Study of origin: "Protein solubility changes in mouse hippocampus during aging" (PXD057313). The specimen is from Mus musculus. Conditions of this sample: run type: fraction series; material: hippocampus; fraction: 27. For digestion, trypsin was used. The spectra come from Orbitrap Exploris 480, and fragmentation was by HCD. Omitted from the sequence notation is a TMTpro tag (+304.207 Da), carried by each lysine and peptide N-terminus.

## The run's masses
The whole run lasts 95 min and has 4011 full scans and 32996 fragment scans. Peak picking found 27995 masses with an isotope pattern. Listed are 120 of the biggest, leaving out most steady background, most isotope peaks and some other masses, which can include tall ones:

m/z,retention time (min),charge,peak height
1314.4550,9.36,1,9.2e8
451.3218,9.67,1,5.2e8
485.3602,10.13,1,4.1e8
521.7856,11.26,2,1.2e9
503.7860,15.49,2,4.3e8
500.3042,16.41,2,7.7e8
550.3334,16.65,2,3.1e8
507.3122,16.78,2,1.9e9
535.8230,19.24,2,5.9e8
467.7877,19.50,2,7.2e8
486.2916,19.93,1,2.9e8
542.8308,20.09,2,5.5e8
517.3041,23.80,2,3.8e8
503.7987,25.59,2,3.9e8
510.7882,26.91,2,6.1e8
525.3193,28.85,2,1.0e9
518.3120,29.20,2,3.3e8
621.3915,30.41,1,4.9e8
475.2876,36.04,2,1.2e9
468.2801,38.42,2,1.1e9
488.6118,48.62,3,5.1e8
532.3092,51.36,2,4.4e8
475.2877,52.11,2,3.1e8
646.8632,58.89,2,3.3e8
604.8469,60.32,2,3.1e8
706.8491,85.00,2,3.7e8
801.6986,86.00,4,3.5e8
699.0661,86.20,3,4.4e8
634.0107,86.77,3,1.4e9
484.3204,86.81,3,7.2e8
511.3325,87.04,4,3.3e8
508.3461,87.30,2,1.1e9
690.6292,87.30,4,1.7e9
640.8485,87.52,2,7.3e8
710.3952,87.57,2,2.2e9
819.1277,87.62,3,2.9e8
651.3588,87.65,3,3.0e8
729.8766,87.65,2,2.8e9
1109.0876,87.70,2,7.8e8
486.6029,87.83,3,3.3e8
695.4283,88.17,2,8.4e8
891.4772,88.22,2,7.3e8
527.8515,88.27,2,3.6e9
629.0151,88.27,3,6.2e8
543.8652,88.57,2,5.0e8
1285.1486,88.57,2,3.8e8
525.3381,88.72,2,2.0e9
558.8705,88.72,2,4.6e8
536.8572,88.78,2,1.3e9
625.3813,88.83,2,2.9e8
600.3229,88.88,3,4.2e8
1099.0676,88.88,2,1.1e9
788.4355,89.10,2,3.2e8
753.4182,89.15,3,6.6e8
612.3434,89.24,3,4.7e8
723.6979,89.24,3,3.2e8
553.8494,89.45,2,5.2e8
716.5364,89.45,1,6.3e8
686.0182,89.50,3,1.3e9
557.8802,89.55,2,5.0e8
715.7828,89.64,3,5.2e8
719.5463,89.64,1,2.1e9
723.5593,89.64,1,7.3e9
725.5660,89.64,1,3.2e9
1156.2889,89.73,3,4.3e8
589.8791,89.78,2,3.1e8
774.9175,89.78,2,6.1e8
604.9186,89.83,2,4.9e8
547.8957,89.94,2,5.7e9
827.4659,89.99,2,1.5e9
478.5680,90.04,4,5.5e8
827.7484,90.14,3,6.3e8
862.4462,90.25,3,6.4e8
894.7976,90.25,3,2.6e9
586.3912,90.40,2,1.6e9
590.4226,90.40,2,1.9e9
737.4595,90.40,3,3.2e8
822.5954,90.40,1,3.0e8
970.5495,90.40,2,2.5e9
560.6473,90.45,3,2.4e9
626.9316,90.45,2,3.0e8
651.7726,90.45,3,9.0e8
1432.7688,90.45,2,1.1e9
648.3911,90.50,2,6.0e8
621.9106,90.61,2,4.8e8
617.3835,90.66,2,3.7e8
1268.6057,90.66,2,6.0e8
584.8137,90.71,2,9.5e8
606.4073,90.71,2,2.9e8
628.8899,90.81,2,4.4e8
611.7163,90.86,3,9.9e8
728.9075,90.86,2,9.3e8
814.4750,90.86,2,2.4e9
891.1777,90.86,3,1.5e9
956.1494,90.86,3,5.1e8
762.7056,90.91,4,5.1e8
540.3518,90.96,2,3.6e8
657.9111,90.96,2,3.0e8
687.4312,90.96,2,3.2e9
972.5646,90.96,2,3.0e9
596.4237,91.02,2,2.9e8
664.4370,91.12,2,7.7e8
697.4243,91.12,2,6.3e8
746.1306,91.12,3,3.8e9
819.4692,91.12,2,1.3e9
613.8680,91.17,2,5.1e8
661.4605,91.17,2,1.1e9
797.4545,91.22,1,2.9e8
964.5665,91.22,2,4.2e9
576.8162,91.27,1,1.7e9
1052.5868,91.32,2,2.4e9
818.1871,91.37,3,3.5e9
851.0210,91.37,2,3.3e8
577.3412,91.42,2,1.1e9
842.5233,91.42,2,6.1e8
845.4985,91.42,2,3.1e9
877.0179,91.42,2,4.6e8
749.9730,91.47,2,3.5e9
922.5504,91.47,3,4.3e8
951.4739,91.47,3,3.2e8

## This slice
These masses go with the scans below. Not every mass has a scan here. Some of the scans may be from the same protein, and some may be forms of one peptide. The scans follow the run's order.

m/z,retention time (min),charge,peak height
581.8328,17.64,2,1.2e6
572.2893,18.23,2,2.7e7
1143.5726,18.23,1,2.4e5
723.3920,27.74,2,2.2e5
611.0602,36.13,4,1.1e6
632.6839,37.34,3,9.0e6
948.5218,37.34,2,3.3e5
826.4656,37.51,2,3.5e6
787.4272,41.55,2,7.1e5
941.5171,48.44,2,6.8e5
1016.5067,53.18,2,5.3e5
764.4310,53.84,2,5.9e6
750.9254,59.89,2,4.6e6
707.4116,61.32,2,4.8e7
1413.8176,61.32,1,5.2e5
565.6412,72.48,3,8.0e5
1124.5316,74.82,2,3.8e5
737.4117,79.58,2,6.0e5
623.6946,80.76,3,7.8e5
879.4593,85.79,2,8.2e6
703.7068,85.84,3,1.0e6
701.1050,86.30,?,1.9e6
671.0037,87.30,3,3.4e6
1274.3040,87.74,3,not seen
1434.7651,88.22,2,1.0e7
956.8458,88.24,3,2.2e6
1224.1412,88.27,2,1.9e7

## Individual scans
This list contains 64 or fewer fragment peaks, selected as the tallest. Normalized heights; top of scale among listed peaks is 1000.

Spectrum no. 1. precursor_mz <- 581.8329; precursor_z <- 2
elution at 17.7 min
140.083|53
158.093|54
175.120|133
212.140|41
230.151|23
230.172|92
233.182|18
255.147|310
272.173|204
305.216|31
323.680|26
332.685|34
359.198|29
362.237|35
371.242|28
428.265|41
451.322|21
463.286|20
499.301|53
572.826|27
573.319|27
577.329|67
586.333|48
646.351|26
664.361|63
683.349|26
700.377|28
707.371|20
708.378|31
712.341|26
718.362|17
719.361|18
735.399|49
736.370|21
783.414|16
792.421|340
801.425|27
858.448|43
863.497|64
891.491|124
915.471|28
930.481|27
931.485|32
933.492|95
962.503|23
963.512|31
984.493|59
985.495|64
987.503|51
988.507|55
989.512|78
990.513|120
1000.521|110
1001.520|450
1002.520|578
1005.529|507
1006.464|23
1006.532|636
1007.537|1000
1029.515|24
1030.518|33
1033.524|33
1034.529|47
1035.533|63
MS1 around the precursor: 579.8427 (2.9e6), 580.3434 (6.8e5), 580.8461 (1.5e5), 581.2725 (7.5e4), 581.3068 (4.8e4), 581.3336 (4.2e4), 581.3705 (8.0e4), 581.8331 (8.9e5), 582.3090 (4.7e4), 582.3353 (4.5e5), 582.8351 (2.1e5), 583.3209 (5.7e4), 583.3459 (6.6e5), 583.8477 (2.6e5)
Ranked matches:
#1 GTNSAGVPR: 0.99
Assigned peaks:
y1 175.120
y2 272.173
y3 371.242
y4 428.265
y5 499.301
y6 586.333
y7 700.377
y8 801.425
b1 362.237
b2 463.286
b3 577.329
b4 664.361
b5 735.399
b6 792.421
b7 891.491
y1-17 158.093
y2-17 255.147
y7-17 683.349
y8-18 783.414
b4-18 646.351
a7 863.497
p-18(2+) 572.826
p-17(2+) 573.319
whole tag 305.216

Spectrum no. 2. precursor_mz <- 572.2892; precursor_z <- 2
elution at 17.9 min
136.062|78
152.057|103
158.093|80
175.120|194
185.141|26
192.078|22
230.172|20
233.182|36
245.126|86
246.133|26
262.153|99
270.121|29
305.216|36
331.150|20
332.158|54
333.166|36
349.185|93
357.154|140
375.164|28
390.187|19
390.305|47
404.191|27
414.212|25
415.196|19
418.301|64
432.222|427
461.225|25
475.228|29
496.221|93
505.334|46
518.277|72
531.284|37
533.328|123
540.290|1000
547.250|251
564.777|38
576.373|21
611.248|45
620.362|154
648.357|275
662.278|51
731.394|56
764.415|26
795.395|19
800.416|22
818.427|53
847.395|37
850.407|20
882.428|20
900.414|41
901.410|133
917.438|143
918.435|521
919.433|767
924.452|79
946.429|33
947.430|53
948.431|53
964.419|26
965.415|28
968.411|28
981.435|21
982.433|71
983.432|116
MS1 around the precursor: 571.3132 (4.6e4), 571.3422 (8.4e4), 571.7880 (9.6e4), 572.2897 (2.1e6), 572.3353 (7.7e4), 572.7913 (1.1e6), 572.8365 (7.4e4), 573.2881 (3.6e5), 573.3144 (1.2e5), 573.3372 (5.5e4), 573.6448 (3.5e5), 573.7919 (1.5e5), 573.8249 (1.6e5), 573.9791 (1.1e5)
Ranked matches:
#1 IDDM(+15.99)SSR: 0.99
Assigned peaks:
y1 175.120
y2 262.153
y3 349.185
y4 496.221
y5 611.248
b1 418.301
b2 533.328
b3 648.357
b4 795.395
b5 882.428
y1-17 158.093
y2-17 245.126
y3-17 332.158
y4-64 432.222
y5-64 547.250
y6-64 662.278
b4-64 731.394
b5-64 818.427
a1 390.305
a2 505.334
a3 620.362
p-64(2+) 540.290
whole tag 305.216

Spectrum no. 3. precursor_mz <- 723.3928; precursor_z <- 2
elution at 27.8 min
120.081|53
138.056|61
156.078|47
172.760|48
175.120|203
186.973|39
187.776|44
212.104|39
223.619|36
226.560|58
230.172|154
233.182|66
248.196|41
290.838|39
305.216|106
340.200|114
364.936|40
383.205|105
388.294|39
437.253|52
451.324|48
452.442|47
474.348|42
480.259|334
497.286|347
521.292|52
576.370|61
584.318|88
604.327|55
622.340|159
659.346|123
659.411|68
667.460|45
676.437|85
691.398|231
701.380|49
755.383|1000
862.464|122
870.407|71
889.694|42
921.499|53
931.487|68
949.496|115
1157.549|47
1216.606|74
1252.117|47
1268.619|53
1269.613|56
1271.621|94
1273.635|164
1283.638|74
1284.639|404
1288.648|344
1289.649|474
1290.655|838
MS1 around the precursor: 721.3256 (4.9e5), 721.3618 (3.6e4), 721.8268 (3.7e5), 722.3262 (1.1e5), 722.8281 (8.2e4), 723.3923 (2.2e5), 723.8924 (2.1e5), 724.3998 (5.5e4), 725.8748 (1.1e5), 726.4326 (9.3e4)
Ranked matches:
#1 GTLDGNSPPQR: 0.98
Assigned peaks:
y1 175.120
y4 497.286
y5 584.318
y7 755.383
y8 870.407
b3 576.370
b4 691.398
b6 862.464
b7 949.496
y3-17 383.205
y4-17 480.259
b7-18 931.487
a7 921.499
whole tag 305.216

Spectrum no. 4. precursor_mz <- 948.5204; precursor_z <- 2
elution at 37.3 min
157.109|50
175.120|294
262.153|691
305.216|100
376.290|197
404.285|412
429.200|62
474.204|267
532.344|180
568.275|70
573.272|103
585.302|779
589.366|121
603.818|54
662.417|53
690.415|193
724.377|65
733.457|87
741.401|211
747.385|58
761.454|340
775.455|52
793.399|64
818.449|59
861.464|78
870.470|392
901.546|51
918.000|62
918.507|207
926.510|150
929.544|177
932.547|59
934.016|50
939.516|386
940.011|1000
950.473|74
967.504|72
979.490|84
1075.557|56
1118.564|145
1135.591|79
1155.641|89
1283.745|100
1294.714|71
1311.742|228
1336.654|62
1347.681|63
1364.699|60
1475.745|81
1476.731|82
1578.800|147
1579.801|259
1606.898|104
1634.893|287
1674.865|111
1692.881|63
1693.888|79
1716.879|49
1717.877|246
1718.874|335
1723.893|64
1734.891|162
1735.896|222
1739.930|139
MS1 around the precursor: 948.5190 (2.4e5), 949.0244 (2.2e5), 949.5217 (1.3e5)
Ranked matches:
#1 VQGTAPAPERPPESR: 0.99
Assigned peaks:
y1 175.120
y2 262.153
y5 585.302
y6 741.401
y8 967.504
y10 1135.591
y11(2+) 603.818
y13 1364.699
b1 404.285
b2 532.344
b3 589.366
b4 690.415
b5 761.454
b7 929.544
b9 1155.641
b10 1311.742
b13 1634.893
b14(2+) 861.464
y1-18 157.109
y5-17 568.275
y6-17 724.377
y8-17 950.473
y10-17 1118.564
y13-17 1347.681
y14-17 1475.745
b10-17 1294.714
a1 376.290
a4 662.417
a5 733.457
a7 901.546
a10 1283.745
a13 1606.898
p-18(2+) 939.516
p-17(2+) 940.011
whole tag 305.216

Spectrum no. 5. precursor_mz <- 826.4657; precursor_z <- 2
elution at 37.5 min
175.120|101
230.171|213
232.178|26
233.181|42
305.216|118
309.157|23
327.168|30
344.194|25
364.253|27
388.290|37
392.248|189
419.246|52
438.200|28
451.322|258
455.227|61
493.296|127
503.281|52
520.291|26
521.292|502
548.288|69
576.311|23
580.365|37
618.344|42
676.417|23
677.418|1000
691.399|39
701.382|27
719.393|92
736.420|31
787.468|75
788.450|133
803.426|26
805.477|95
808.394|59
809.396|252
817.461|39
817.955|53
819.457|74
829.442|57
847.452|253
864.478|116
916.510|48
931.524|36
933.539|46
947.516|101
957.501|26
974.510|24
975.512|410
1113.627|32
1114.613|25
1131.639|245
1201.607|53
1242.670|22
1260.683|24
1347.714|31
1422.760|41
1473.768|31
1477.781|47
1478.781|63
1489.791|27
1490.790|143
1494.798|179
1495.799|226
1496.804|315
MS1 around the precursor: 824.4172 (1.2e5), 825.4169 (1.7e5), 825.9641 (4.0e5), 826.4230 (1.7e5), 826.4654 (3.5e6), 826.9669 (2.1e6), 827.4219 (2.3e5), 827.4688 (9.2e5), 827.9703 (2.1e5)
Ranked matches:
#1 SEPTQQPEK: 0.99
Assigned peaks:
y1 451.322
y2 580.365
y3 677.418
y4 805.477
y5 933.539
y7 1131.639
y8 1260.683
b1 392.248
b2 521.292
b3 618.344
b4 719.393
b5 847.452
b6 975.512
b8 1201.607
y4-18 787.468
y4-17 788.450
y5-17 916.510
y7-18 1113.627
y7-17 1114.613
y8-18 1242.670
b2-18 503.281
b4-18 701.382
b5-18 829.442
b6-18 957.501
a1 364.253
a2 493.296
a4 691.399
a5 819.457
a6 947.516
p-18(2+) 817.461
p-17(2+) 817.955
internal PTQ-18 309.157
internal PTQ 327.168
internal PTQQ 455.227
whole tag 305.216

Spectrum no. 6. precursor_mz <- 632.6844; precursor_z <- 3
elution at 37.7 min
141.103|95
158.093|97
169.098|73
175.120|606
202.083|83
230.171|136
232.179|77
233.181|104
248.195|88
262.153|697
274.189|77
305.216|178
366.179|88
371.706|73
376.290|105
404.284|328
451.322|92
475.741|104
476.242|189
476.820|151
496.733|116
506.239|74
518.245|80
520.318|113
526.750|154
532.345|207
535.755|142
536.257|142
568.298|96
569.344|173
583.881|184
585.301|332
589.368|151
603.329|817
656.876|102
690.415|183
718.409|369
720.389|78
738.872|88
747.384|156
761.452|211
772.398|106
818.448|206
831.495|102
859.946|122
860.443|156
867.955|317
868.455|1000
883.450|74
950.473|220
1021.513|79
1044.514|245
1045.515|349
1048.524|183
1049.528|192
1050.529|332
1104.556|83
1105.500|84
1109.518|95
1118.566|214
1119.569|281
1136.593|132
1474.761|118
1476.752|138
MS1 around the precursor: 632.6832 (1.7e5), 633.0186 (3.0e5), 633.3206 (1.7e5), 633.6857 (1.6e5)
The same neutral mass as scan 4, at another charge and at about the same time. Recurring here: that scan's b1, b2, b3, b4, b5, y1, y2 and y5.
Ranked matches:
#1 VQGTAPAPERPPESR: 0.99
Assigned peaks:
y1 175.120
y2 262.153
y5 585.301
y10(2+) 568.298
b1 404.284
b2 532.345
b3 589.368
b4 690.415
b5 761.452
y1-17 158.093
y8-17 950.473
y8-17(2+) 475.741
y9-17 1021.513
y10-17 1118.566
a1 376.290
whole tag 305.216
y10-17 iso1 1119.569

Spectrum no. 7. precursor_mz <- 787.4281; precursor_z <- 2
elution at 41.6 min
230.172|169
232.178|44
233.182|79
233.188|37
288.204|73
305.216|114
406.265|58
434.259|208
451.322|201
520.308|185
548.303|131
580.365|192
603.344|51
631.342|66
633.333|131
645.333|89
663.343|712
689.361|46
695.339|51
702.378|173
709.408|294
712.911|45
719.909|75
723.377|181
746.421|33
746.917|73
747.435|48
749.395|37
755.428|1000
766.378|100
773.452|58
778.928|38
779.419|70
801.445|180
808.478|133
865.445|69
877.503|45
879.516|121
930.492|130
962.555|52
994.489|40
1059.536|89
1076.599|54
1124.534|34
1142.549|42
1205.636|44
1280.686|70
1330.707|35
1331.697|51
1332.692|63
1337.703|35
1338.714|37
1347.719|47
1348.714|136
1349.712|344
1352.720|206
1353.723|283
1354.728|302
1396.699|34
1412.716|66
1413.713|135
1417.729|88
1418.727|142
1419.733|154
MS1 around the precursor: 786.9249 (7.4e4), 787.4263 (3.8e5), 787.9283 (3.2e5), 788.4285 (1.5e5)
Ranked matches:
#1 ENM(+15.99)AVEEK: 0.99
Assigned peaks:
y1 451.322
y2 580.365
y3 709.408
y4 808.478
y5 879.516
b1 434.259
b2 548.303
b3 695.339
b4 766.378
b5 865.445
b6 994.489
y6-64 962.555
y7-64 1076.599
b3-64 631.342
b4-64 702.378
b5-64 801.445
b6-64 930.492
b7-64 1059.536
a1 406.265
a2 520.308
p-64(2+) 755.428
whole tag 305.216

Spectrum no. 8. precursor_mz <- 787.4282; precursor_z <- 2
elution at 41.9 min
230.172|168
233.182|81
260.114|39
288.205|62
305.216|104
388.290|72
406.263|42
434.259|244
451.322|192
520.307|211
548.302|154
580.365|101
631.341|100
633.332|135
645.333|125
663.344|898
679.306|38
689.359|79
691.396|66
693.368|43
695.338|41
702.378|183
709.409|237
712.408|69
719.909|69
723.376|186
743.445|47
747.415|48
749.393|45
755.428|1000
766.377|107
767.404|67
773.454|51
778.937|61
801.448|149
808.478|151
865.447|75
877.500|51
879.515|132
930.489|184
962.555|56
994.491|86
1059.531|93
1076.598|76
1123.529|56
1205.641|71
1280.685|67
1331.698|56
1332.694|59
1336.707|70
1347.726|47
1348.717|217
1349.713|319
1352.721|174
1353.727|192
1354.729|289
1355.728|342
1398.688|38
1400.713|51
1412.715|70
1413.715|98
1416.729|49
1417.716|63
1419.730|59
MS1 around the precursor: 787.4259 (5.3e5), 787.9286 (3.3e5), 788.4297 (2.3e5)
The same precursor as scan 7 and at about the same time. Recurring here: that scan's b4, b5, b6, y1, y2, y3, y4 and y5.
Ranked matches:
#1 ENM(+15.99)AVEEK: 0.99
Assigned peaks:
y1 451.322
y2 580.365
y3 709.409
y4 808.478
y5 879.515
b1 434.259
b2 548.302
b3 695.338
b4 766.377
b5 865.447
b6 994.491
b7 1123.529
y3-18 691.396
y6-64 962.555
y7-64 1076.598
b3-64 631.341
b4-64 702.378
b5-64 801.448
b6-64 930.489
b7-64 1059.531
a1 406.263
a2 520.307
p-64(2+) 755.428
whole tag 305.216

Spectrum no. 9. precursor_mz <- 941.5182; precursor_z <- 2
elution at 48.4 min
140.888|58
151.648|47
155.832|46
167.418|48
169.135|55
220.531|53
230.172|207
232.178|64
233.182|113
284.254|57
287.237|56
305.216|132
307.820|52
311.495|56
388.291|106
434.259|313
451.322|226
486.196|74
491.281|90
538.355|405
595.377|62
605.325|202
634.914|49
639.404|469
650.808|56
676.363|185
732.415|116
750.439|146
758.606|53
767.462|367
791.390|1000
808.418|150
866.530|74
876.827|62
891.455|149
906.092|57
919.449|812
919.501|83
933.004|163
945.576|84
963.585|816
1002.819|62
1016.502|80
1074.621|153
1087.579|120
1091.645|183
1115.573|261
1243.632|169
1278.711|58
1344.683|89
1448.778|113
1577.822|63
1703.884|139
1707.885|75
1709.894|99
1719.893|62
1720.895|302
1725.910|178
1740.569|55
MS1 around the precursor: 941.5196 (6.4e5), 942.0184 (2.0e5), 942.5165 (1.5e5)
Ranked matches:
#1 EGNADQPVQTSK: 0.99
Assigned peaks:
y1 451.322
y2 538.355
y3 639.404
y4 767.462
y5 866.530
y6 963.585
y7 1091.645
y11 1448.778
b1 434.259
b2 491.281
b3 605.325
b4 676.363
b5 791.390
b6 919.449
b7 1016.502
b8 1115.573
b9 1243.632
b10 1344.683
y4-17 750.439
y6-18 945.576
y7-17 1074.621
a6 891.455
a8 1087.579
p-17(2+) 933.004
whole tag 305.216

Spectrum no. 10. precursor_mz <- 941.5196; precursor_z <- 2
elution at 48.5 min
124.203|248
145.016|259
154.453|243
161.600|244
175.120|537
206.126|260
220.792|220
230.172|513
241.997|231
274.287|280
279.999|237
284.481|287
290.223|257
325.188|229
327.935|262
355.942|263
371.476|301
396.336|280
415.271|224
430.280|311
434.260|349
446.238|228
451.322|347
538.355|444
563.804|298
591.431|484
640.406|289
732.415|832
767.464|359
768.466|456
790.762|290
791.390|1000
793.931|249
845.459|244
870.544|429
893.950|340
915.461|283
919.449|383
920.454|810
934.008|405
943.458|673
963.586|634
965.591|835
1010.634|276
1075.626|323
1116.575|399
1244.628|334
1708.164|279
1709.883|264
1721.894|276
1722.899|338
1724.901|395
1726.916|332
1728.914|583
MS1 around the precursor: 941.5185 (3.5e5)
The same precursor as scan 9 and at about the same time. Shared peaks include scan 9's b1, b5, b6, y1, y2, y4 and y6.
Ranked matches:
#1 EGNADQPVQTSK: 0.99
Assigned peaks:
y1 451.322
y2 538.355
y4 767.464
y6 963.586
b1 434.260
b5 791.390
b6 919.449

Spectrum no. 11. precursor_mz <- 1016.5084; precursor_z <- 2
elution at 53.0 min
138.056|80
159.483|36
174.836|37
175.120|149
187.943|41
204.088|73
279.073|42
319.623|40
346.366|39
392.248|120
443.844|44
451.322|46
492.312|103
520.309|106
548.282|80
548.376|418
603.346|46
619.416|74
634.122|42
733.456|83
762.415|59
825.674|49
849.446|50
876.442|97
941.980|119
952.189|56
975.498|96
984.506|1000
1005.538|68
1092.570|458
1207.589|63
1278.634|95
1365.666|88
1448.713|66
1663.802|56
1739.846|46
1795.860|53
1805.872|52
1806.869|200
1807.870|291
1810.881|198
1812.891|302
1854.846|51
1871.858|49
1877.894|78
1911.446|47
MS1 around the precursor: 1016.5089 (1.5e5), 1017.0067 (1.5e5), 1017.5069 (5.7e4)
Ranked matches:
#1 SQM(+15.99)SADSGVSLTSASQR: 0.99
Assigned peaks:
y1 175.120
y5 548.282
y7 762.415
y8 849.446
y10 1005.538
y11 1092.570
y12 1207.589
y13 1278.634
y14 1365.666
b1 392.248
b2 520.309
y15-64 1448.713
b3-64 603.346
b6-64 876.442
a2 492.312
p-64(2+) 984.506

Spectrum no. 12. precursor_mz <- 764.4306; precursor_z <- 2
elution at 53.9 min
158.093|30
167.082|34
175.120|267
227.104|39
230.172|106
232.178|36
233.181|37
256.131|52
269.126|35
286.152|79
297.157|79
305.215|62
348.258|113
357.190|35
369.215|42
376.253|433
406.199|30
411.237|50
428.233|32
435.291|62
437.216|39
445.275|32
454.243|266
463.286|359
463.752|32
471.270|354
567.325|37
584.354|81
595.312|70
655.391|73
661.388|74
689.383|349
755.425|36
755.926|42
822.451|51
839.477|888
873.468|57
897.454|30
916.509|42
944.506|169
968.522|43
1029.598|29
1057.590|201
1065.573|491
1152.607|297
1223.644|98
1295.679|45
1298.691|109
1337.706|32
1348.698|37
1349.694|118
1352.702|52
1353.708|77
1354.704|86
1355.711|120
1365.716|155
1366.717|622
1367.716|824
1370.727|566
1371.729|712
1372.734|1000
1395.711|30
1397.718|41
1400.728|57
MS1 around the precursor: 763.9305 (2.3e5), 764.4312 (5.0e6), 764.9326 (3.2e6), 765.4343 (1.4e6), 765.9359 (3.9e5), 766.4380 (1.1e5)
Ranked matches:
#1 ASPEPSALPAQR: 0.99
Assigned peaks:
y1 175.120
y4 471.270
y5 584.354
y6 655.391
y8 839.477
y9 968.522
y10 1065.573
y11 1152.607
b1 376.253
b2 463.286
b4 689.383
b6 873.468
b7 944.506
b8 1057.590
y1-17 158.093
y2-17 286.152
y3-17 357.190
y4-17 454.243
y5-17 567.325
y8-17 822.451
y8-18(2+) 411.237
b2-18 445.275
a1 348.258
a2 435.291
a4 661.388
a7 916.509
a8 1029.598
p-18(2+) 755.425
internal PE 227.104
internal PSA 256.131
internal PAQ 297.157
internal PSAL 369.215
internal PEPSAL 595.312
whole tag 305.215
p-18(2+) iso1 755.926

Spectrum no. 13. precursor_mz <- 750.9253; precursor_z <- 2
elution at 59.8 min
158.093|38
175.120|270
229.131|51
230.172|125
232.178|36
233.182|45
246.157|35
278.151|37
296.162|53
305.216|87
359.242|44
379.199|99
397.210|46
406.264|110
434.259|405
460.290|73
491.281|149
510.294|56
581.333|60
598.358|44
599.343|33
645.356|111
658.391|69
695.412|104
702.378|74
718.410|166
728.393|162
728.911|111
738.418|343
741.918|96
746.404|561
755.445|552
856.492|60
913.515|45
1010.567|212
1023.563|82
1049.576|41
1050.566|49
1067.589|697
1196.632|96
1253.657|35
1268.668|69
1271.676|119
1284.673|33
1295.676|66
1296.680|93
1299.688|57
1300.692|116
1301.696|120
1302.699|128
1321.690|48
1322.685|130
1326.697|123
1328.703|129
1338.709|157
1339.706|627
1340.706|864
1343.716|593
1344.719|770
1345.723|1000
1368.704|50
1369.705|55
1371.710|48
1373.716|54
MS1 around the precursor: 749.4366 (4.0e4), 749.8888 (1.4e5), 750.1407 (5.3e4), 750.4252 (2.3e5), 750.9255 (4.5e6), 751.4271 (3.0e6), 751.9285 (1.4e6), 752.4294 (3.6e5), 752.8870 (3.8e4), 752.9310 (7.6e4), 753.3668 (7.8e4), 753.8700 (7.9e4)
Ranked matches:
#1 EGPGTPPTTLAR: 0.99
Assigned peaks:
y1 175.120
y2 246.157
y3 359.242
y4 460.290
y6 658.391
y7 755.445
y8 856.492
y9 913.515
y10 1010.567
y11 1067.589
b1 434.259
b2 491.281
b4 645.356
b5 746.404
y1-17 158.093
y2-17 229.131
y7-17 738.418
y11-18 1049.576
y11-17 1050.566
b5-18 728.393
a1 406.264
a5 718.410
p-18(2+) 741.918
internal TPP-18 278.151
internal TPP 296.162
internal TPPT 397.210
internal PPTTL 510.294
internal PPTTLA 581.333
whole tag 305.216

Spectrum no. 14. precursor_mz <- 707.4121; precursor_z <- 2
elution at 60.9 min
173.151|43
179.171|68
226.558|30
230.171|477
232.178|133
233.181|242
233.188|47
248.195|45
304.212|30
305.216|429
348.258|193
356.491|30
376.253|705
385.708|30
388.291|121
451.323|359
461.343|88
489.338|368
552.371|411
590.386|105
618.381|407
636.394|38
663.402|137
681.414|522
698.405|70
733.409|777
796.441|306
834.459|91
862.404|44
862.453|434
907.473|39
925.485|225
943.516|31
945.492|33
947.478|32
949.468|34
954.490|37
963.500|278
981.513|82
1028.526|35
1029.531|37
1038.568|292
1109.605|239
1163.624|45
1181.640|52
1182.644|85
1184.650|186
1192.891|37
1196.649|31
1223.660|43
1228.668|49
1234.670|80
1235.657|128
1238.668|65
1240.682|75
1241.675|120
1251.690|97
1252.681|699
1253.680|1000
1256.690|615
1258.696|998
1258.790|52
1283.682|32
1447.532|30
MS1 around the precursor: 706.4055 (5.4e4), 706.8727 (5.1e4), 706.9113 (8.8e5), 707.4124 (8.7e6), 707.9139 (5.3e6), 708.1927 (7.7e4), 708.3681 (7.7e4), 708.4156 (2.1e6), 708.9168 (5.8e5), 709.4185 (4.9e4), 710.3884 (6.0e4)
Ranked matches:
#1 ALEDETK: 0.99
Assigned peaks:
y1 451.323
y2 552.371
y3 681.414
y4 796.441
y5 925.485
y6 1038.568
b1 376.253
b2 489.338
b3 618.381
b4 733.409
b5 862.453
b6 963.500
y3-18 663.402
y5-18 907.473
b6-18 945.492
a1 348.258
a2 461.343
a3 590.386
a5 834.459
p-18(2+) 698.405
whole tag 305.216

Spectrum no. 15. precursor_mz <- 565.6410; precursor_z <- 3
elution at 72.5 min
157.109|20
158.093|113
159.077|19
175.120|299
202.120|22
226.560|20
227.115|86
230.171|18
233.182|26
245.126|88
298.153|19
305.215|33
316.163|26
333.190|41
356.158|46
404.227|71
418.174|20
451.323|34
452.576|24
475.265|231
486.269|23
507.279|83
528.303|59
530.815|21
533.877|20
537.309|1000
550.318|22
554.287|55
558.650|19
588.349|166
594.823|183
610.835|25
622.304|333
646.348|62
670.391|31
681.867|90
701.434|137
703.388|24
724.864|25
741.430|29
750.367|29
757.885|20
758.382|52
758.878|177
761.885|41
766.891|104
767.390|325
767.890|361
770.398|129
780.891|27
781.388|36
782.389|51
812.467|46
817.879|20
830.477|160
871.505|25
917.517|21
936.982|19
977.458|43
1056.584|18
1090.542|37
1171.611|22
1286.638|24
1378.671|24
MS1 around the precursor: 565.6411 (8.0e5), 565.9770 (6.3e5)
Ranked matches:
#1 SDDSRELIAAASR: 0.99
Assigned peaks:
y1 175.120
y3 333.190
y4 404.227
y5 475.265
y6 588.349
y7 701.434
y8 830.477
y10(2+) 537.309
y11(2+) 594.823
b2 507.279
b3 622.304
b7(2+) 554.287
b8(2+) 610.835
b9(2+) 646.348
b10(2+) 681.867
y1-18 157.109
y1-17 158.093
y2-17 245.126
y3-17 316.163
y8-18 812.467
y10-17 1056.584
y10-18(2+) 528.303
y11-17 1171.611
y12-17 1286.638
b6-17 977.458
b7-17 1090.542
internal AS 159.077
internal SREL 486.269
whole tag 305.215

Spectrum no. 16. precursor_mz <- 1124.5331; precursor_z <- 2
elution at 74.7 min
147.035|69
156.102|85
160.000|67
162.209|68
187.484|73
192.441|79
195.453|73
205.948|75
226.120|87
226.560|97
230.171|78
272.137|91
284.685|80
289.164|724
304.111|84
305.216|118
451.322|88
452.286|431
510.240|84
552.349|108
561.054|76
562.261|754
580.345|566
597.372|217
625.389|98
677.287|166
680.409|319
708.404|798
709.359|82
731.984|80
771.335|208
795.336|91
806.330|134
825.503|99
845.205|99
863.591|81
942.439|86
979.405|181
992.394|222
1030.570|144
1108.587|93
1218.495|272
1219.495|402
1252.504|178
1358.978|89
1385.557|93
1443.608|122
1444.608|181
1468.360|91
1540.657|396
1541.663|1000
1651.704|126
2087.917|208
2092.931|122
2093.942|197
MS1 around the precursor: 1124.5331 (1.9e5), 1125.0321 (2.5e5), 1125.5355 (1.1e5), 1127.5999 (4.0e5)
Ranked matches:
#1 FQQPPQPEGEEDASDGGR: 0.99
Assigned peaks:
y3 289.164
y6 562.261
y7 677.287
y8 806.330
y10 992.394
y12 1218.495
y14 1443.608
y15 1540.657
b1 452.286
b2 580.345
b3 708.404
b6 1030.570
y3-17 272.137
y16-17 1651.704
a2 552.349
a3 680.409
internal QP 226.120
whole tag 305.216
y12 iso1 1219.495
y14 iso1 1444.608

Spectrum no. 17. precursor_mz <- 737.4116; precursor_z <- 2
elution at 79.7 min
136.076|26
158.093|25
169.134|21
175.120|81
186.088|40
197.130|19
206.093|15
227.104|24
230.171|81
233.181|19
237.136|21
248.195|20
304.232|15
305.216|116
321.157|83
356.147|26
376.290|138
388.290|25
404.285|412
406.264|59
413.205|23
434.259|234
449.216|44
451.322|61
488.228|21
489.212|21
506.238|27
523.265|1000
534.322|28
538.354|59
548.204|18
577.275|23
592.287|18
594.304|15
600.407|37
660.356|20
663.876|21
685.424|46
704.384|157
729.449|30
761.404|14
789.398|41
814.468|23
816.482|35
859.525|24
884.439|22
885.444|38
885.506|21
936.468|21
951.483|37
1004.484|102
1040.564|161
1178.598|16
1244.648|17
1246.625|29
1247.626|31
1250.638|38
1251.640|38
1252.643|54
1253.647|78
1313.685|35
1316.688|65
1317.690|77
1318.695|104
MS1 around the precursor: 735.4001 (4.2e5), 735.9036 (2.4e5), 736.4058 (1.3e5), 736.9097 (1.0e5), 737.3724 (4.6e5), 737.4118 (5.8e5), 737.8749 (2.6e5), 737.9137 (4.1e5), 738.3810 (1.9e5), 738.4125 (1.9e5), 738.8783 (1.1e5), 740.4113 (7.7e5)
Ranked matches:
#1 EPEEFSK: 0.98
Assigned peaks:
y1 451.322
y2 538.354
y3 685.424
y4 814.468
y6 1040.564
b1 434.259
b3 660.356
b4 789.398
b5 936.468
a1 406.264
a4 761.404
whole tag 305.216

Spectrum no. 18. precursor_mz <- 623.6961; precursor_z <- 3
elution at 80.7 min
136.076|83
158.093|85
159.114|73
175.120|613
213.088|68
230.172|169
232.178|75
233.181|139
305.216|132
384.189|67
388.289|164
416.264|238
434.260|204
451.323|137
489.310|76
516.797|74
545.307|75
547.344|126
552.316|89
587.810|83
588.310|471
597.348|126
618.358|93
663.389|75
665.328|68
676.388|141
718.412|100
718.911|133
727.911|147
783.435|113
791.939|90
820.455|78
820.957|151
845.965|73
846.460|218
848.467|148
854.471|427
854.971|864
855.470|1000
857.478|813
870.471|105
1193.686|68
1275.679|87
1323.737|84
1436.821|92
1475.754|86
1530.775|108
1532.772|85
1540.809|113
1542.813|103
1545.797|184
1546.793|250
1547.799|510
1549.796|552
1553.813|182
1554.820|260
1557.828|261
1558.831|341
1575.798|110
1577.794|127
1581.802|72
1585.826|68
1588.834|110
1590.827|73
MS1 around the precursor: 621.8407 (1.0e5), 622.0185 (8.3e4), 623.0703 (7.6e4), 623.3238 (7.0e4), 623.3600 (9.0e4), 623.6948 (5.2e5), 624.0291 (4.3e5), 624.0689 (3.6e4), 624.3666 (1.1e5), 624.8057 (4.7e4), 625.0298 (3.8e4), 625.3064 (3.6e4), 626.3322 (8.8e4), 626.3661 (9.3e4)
Ranked matches:
#1 ELESEKEQLR: 0.99
Assigned peaks:
y1 175.120
y3 416.264
y4 545.307
y5(2+) 489.310
y7 1193.686
y7(2+) 597.348
y9(2+) 718.412
b1 434.260
b2 547.344
b3 676.388
y1-17 158.093
whole tag 305.216
y9(2+) iso1 718.911

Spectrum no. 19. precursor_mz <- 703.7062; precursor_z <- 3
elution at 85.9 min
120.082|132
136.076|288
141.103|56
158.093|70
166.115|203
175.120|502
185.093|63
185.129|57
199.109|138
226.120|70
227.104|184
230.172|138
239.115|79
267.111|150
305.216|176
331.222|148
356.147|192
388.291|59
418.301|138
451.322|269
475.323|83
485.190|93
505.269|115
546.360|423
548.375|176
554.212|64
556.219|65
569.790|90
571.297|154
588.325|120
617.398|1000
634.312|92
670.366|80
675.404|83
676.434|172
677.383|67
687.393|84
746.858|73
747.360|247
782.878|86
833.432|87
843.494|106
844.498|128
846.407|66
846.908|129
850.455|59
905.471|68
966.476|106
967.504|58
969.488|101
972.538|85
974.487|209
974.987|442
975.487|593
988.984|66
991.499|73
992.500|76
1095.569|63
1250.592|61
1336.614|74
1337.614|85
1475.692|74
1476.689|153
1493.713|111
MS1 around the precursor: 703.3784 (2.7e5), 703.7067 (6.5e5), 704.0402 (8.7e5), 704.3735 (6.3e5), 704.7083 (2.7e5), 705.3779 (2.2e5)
Ranked matches:
#1 LGAAPEEESAYVAGERR: 0.99
Assigned peaks:
y1 175.120
y2 331.222
y2(2+) 166.115
y5 588.325
y6 687.393
y7 850.455
y13(2+) 746.858
y16(2+) 846.407
b1 418.301
b2 475.323
b3 546.360
b4 617.398
b6 843.494
b7 972.538
y1-17 158.093
y5-17 571.297
y6-17 670.366
y7-17 833.432
y9-17 991.499
y13-17 1475.692
internal PE-28 199.109
internal PE 227.104
internal PEE 356.147
internal PEEE 485.190
immonium Y 136.076
whole tag 305.216
y16(2+) iso1 846.908
y9-17 iso1 992.500

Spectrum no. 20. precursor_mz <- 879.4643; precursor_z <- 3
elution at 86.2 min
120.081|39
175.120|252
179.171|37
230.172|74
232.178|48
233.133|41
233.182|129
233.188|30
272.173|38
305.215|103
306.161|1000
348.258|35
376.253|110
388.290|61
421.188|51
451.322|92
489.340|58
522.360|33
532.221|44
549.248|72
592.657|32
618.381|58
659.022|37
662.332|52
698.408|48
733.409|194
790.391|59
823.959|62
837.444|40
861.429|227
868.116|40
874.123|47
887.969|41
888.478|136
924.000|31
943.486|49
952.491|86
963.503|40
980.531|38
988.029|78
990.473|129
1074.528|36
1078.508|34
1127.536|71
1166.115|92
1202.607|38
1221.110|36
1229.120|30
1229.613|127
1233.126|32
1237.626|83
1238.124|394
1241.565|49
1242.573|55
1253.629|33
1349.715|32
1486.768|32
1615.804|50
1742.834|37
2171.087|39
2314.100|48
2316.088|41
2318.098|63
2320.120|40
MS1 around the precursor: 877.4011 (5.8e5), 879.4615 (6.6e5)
Relative to scan 14, the neutral mass is about 1222.56 Da heavier. Recurring here: scan 14's b1, b2, b3, b4 and b6.
Ranked matches:
#1 ALEDETKNHEAQIQDMR: 0.99
Assigned peaks:
y1 175.120
y2 306.161
y3 421.188
y4 549.248
y5 662.332
y6 790.391
y7 861.429
y8 990.473
y9 1127.536
y11(2+) 837.444
y12(2+) 887.969
y13(2+) 952.491
y15(2+) 1074.528
b1 376.253
b2 489.340
b3 618.381
b4 733.409
b6 963.503
b7(2+) 698.408
b9(2+) 823.959
b10(2+) 888.478
b11(2+) 924.000
b12(2+) 988.029
b15(2+) 1166.115
y4-17 532.221
y13-18(2+) 943.486
a1 348.258
whole tag 305.215

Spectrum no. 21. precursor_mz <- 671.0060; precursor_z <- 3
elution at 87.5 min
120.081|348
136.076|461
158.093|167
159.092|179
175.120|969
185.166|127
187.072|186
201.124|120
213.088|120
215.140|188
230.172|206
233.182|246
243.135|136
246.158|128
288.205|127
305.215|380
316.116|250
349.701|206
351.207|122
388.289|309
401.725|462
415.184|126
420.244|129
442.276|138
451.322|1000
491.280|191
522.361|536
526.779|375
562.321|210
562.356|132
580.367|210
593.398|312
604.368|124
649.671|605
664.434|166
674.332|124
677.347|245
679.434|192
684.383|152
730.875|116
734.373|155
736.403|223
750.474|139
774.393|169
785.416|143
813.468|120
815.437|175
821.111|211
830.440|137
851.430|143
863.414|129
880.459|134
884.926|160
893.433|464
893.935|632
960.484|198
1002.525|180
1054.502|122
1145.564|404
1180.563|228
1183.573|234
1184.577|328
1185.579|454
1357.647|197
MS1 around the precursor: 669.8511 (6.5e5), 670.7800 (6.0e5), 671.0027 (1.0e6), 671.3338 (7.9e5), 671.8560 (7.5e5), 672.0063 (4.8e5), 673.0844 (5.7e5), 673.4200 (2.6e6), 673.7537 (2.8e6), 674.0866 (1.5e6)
Ranked matches:
#1 ERPDWEETLSAM(+15.99)AR: 0.90
Assigned peaks:
y1 175.120
y2 246.158
b4(2+) 401.725
b8(2+) 674.332
b9(2+) 730.875
b10(2+) 774.393
y1-17 158.093
y8-64 830.440
y10-64 1145.564
y12-64 1357.647
b4-17 785.416
p-64(3+) 649.671
immonium W 159.092
whole tag 305.215

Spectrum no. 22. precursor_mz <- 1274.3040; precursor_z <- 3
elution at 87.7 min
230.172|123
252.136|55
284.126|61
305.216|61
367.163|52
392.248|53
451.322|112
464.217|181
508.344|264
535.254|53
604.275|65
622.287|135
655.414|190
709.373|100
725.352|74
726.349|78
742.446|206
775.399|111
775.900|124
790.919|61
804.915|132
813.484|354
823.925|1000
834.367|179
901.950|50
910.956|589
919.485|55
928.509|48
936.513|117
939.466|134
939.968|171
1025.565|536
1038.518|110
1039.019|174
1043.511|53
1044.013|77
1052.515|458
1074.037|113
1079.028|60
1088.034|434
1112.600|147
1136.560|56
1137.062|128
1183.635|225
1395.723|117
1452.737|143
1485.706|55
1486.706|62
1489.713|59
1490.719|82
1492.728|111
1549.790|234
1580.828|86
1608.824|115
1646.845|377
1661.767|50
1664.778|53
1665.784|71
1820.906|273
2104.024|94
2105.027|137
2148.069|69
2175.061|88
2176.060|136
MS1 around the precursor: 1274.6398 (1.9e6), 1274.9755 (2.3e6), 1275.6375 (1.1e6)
Ranked matches:
#1 SSTEARPGTSTAGTPDGPEAPPGPDASPDASFGK: 0.99
Assigned peaks:
y1 451.322
y2 508.344
y3 655.414
y4 742.446
y5 813.484
y6 928.509
y7 1025.565
y8 1112.600
y9 1183.635
y11 1395.723
y12 1452.737
y13 1549.790
y13(2+) 775.399
y14 1646.845
y14(2+) 823.925
b1 392.248
b4 709.373
b6 936.513
b14 1608.824
b14(2+) 804.915
b16 1820.906
b16(2+) 910.956
b17(2+) 939.466
b19 2104.024
b19(2+) 1052.515
b20 2175.061
b20(2+) 1088.034
b21(2+) 1136.560
b6-17 919.485
b16-18(2+) 901.950
b19-18(2+) 1043.511
b20-18(2+) 1079.028
a14 1580.828
internal PPG 252.136
internal GPE 284.126
internal PDGP 367.163
internal PPGPD 464.217
internal PPGPDA 535.254
whole tag 305.216
y13(2+) iso1 775.900
b17(2+) iso1 939.968
b19-18(2+) iso1 1044.013
b21(2+) iso1 1137.062
b19 iso1 2105.027
b20 iso1 2176.060

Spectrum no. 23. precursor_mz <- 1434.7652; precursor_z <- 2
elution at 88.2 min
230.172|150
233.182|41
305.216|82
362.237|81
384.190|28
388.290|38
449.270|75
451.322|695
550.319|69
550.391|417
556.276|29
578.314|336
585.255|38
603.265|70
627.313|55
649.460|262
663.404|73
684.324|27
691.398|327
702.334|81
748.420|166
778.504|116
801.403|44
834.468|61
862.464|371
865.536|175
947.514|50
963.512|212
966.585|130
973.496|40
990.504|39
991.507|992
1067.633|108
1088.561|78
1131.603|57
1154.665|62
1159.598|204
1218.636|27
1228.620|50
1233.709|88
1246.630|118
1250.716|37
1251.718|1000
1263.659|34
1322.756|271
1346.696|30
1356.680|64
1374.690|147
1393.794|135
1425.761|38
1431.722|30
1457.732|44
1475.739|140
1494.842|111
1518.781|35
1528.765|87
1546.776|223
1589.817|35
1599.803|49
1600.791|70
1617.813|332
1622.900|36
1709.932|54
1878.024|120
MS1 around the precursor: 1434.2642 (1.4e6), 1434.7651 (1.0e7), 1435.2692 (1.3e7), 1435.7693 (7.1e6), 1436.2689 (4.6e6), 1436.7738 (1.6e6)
Ranked matches:
#1 GSELGNEPASQTAAPSTTSEVVK: 0.99
Assigned peaks:
y1 451.322
y2 550.391
y3 649.460
y4 778.504
y5 865.536
y6 966.585
y7 1067.633
y8 1154.665
y9 1251.718
y10 1322.756
y11 1393.794
y12 1494.842
y13 1622.900
y14 1709.932
y16 1878.024
b1 362.237
b2 449.270
b3 578.314
b4 691.398
b5 748.420
b6 862.464
b7 991.507
b8 1088.561
b9 1159.598
b10 1246.630
b11 1374.690
b12 1475.739
b13 1546.776
b14 1617.813
y9-18 1233.709
b7-18 973.496
b10-18 1228.620
b11-18 1356.680
b12-18 1457.732
b13-18 1528.765
b14-18 1599.803
b14-17 1600.791
a3 550.319
a4 663.404
a6 834.468
a7 963.512
a9 1131.603
a10 1218.636
a11 1346.696
a13 1518.781
a14 1589.817
p-18(2+) 1425.761
internal PASQ 384.190
internal PASQTA 556.276
internal PSTTSE 603.265
whole tag 305.216

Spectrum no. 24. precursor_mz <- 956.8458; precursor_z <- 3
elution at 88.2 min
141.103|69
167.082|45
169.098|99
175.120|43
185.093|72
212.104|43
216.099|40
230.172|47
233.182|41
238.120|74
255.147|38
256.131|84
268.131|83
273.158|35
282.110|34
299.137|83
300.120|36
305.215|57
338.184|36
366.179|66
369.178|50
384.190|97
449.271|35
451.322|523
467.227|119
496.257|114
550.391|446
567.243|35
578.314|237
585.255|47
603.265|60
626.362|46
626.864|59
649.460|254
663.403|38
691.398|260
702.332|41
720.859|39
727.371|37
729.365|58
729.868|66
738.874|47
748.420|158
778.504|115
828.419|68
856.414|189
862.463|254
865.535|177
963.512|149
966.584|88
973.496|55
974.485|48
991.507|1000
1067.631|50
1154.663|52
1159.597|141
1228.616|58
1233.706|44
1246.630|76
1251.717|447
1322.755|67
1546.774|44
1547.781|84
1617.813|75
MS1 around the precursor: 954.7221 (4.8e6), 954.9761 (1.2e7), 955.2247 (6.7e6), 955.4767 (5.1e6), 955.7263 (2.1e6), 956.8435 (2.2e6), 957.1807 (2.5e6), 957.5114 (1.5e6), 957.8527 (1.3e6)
The same neutral mass as scan 23, in a different charge state and at about the same time. Shared peaks include scan 23's y3, y4, y5, y6, y7, y8, y9 and y10.
Ranked matches:
#1 GSELGNEPASQTAAPSTTSEVVK: 0.99
Assigned peaks:
y1 451.322
y2 550.391
y3 649.460
y4 778.504
y5 865.535
y6 966.584
y7 1067.631
y8 1154.663
y9 1251.717
y9(2+) 626.362
y10 1322.755
b2 449.271
b3 578.314
b4 691.398
b5 748.420
b6 862.463
b7 991.507
b9 1159.597
b10 1246.630
b13 1546.774
b14 1617.813
y9-18 1233.706
b7-18 973.496
b7-17 974.485
b10-18 1228.616
a4 663.403
a7 963.512
internal PA-28 141.103
internal PS-18 167.082
internal PA 169.098
internal PS 185.093
internal SQ 216.099
internal PAS-18 238.120
internal PAS 256.131
internal PASQ 384.190
internal PSTTSE 603.265
whole tag 305.215
y9(2+) iso1 626.864

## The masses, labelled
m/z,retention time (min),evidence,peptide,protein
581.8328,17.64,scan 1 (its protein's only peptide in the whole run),GTNSAGVPR,Svop (rests on one peptide)
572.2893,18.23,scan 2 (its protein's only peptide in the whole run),IDDM(+15.99)SSR,Hsbp1 (rests on one peptide)
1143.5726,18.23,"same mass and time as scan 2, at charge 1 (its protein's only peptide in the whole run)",IDDM(+15.99)SSR,Hsbp1 (rests on one peptide)
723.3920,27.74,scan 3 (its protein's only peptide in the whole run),GTLDGNSPPQR,Heph (rests on one peptide)
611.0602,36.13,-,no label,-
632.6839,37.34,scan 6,VQGTAPAPERPPESR,Arhgap32
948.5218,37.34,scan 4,VQGTAPAPERPPESR,Arhgap32
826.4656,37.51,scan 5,SEPTQQPEK,Atl1
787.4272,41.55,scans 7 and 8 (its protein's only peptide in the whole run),ENM(+15.99)AVEEK,Ccdc9 (rests on one peptide)
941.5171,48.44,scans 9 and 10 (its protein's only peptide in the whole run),EGNADQPVQTSK,Rcor3 (rests on one peptide)
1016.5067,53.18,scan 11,SQM(+15.99)SADSGVSLTSASQR,Madd
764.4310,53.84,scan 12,ASPEPSALPAQR,Pitpnm1
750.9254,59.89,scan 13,EGPGTPPTTLAR,Pitpnm1
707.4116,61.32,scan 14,ALEDETK,Myh10
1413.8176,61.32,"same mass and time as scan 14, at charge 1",ALEDETK,Myh10
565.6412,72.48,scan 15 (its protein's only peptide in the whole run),SDDSRELIAAASR,Grm3 (rests on one peptide)
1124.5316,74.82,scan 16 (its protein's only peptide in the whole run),FQQPPQPEGEEDASDGGR,Nsun2 (rests on one peptide)
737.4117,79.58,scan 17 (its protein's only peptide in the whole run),EPEEFSK,Fsd1l (rests on one peptide)
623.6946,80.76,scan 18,ELESEKEQLR,Ccdc88a
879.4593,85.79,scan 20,ALEDETKNHEAQIQDMR,Myh10
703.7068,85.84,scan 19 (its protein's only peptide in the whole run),LGAAPEEESAYVAGERR,Nsfl1c (rests on one peptide)
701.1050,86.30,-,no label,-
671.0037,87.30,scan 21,ERPDWEETLSAM(+15.99)AR,Arhgap32
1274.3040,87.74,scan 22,SSTEARPGTSTAGTPDGPEAPPGPDASPDASFGK,Pitpnm1
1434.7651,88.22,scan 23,GSELGNEPASQTAAPSTTSEVVK,Pitpnm1
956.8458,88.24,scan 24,GSELGNEPASQTAAPSTTSEVVK,Pitpnm1
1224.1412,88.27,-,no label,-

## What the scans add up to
- Scans 4, 6 and 21: 2 peptides of Rho GTPase-activating protein 32 (Arhgap32, Q811P8). These scans cover residues 64-77 and 1342-1356 of its 2089 residues.
- Scans 12, 13, 22, 23 and 24: 4 peptides of Membrane-associated phosphatidylinositol transfer protein 1 (Pitpnm1, O35954). These scans cover residues 274-307, 620-631, 804-826 and 1218-1229 of its 1243 residues.
- Scans 14 and 20: 2 peptides of Myosin-10 (Myh10, Q61879). These scans cover residues 1182-1198 of its 1976 residues.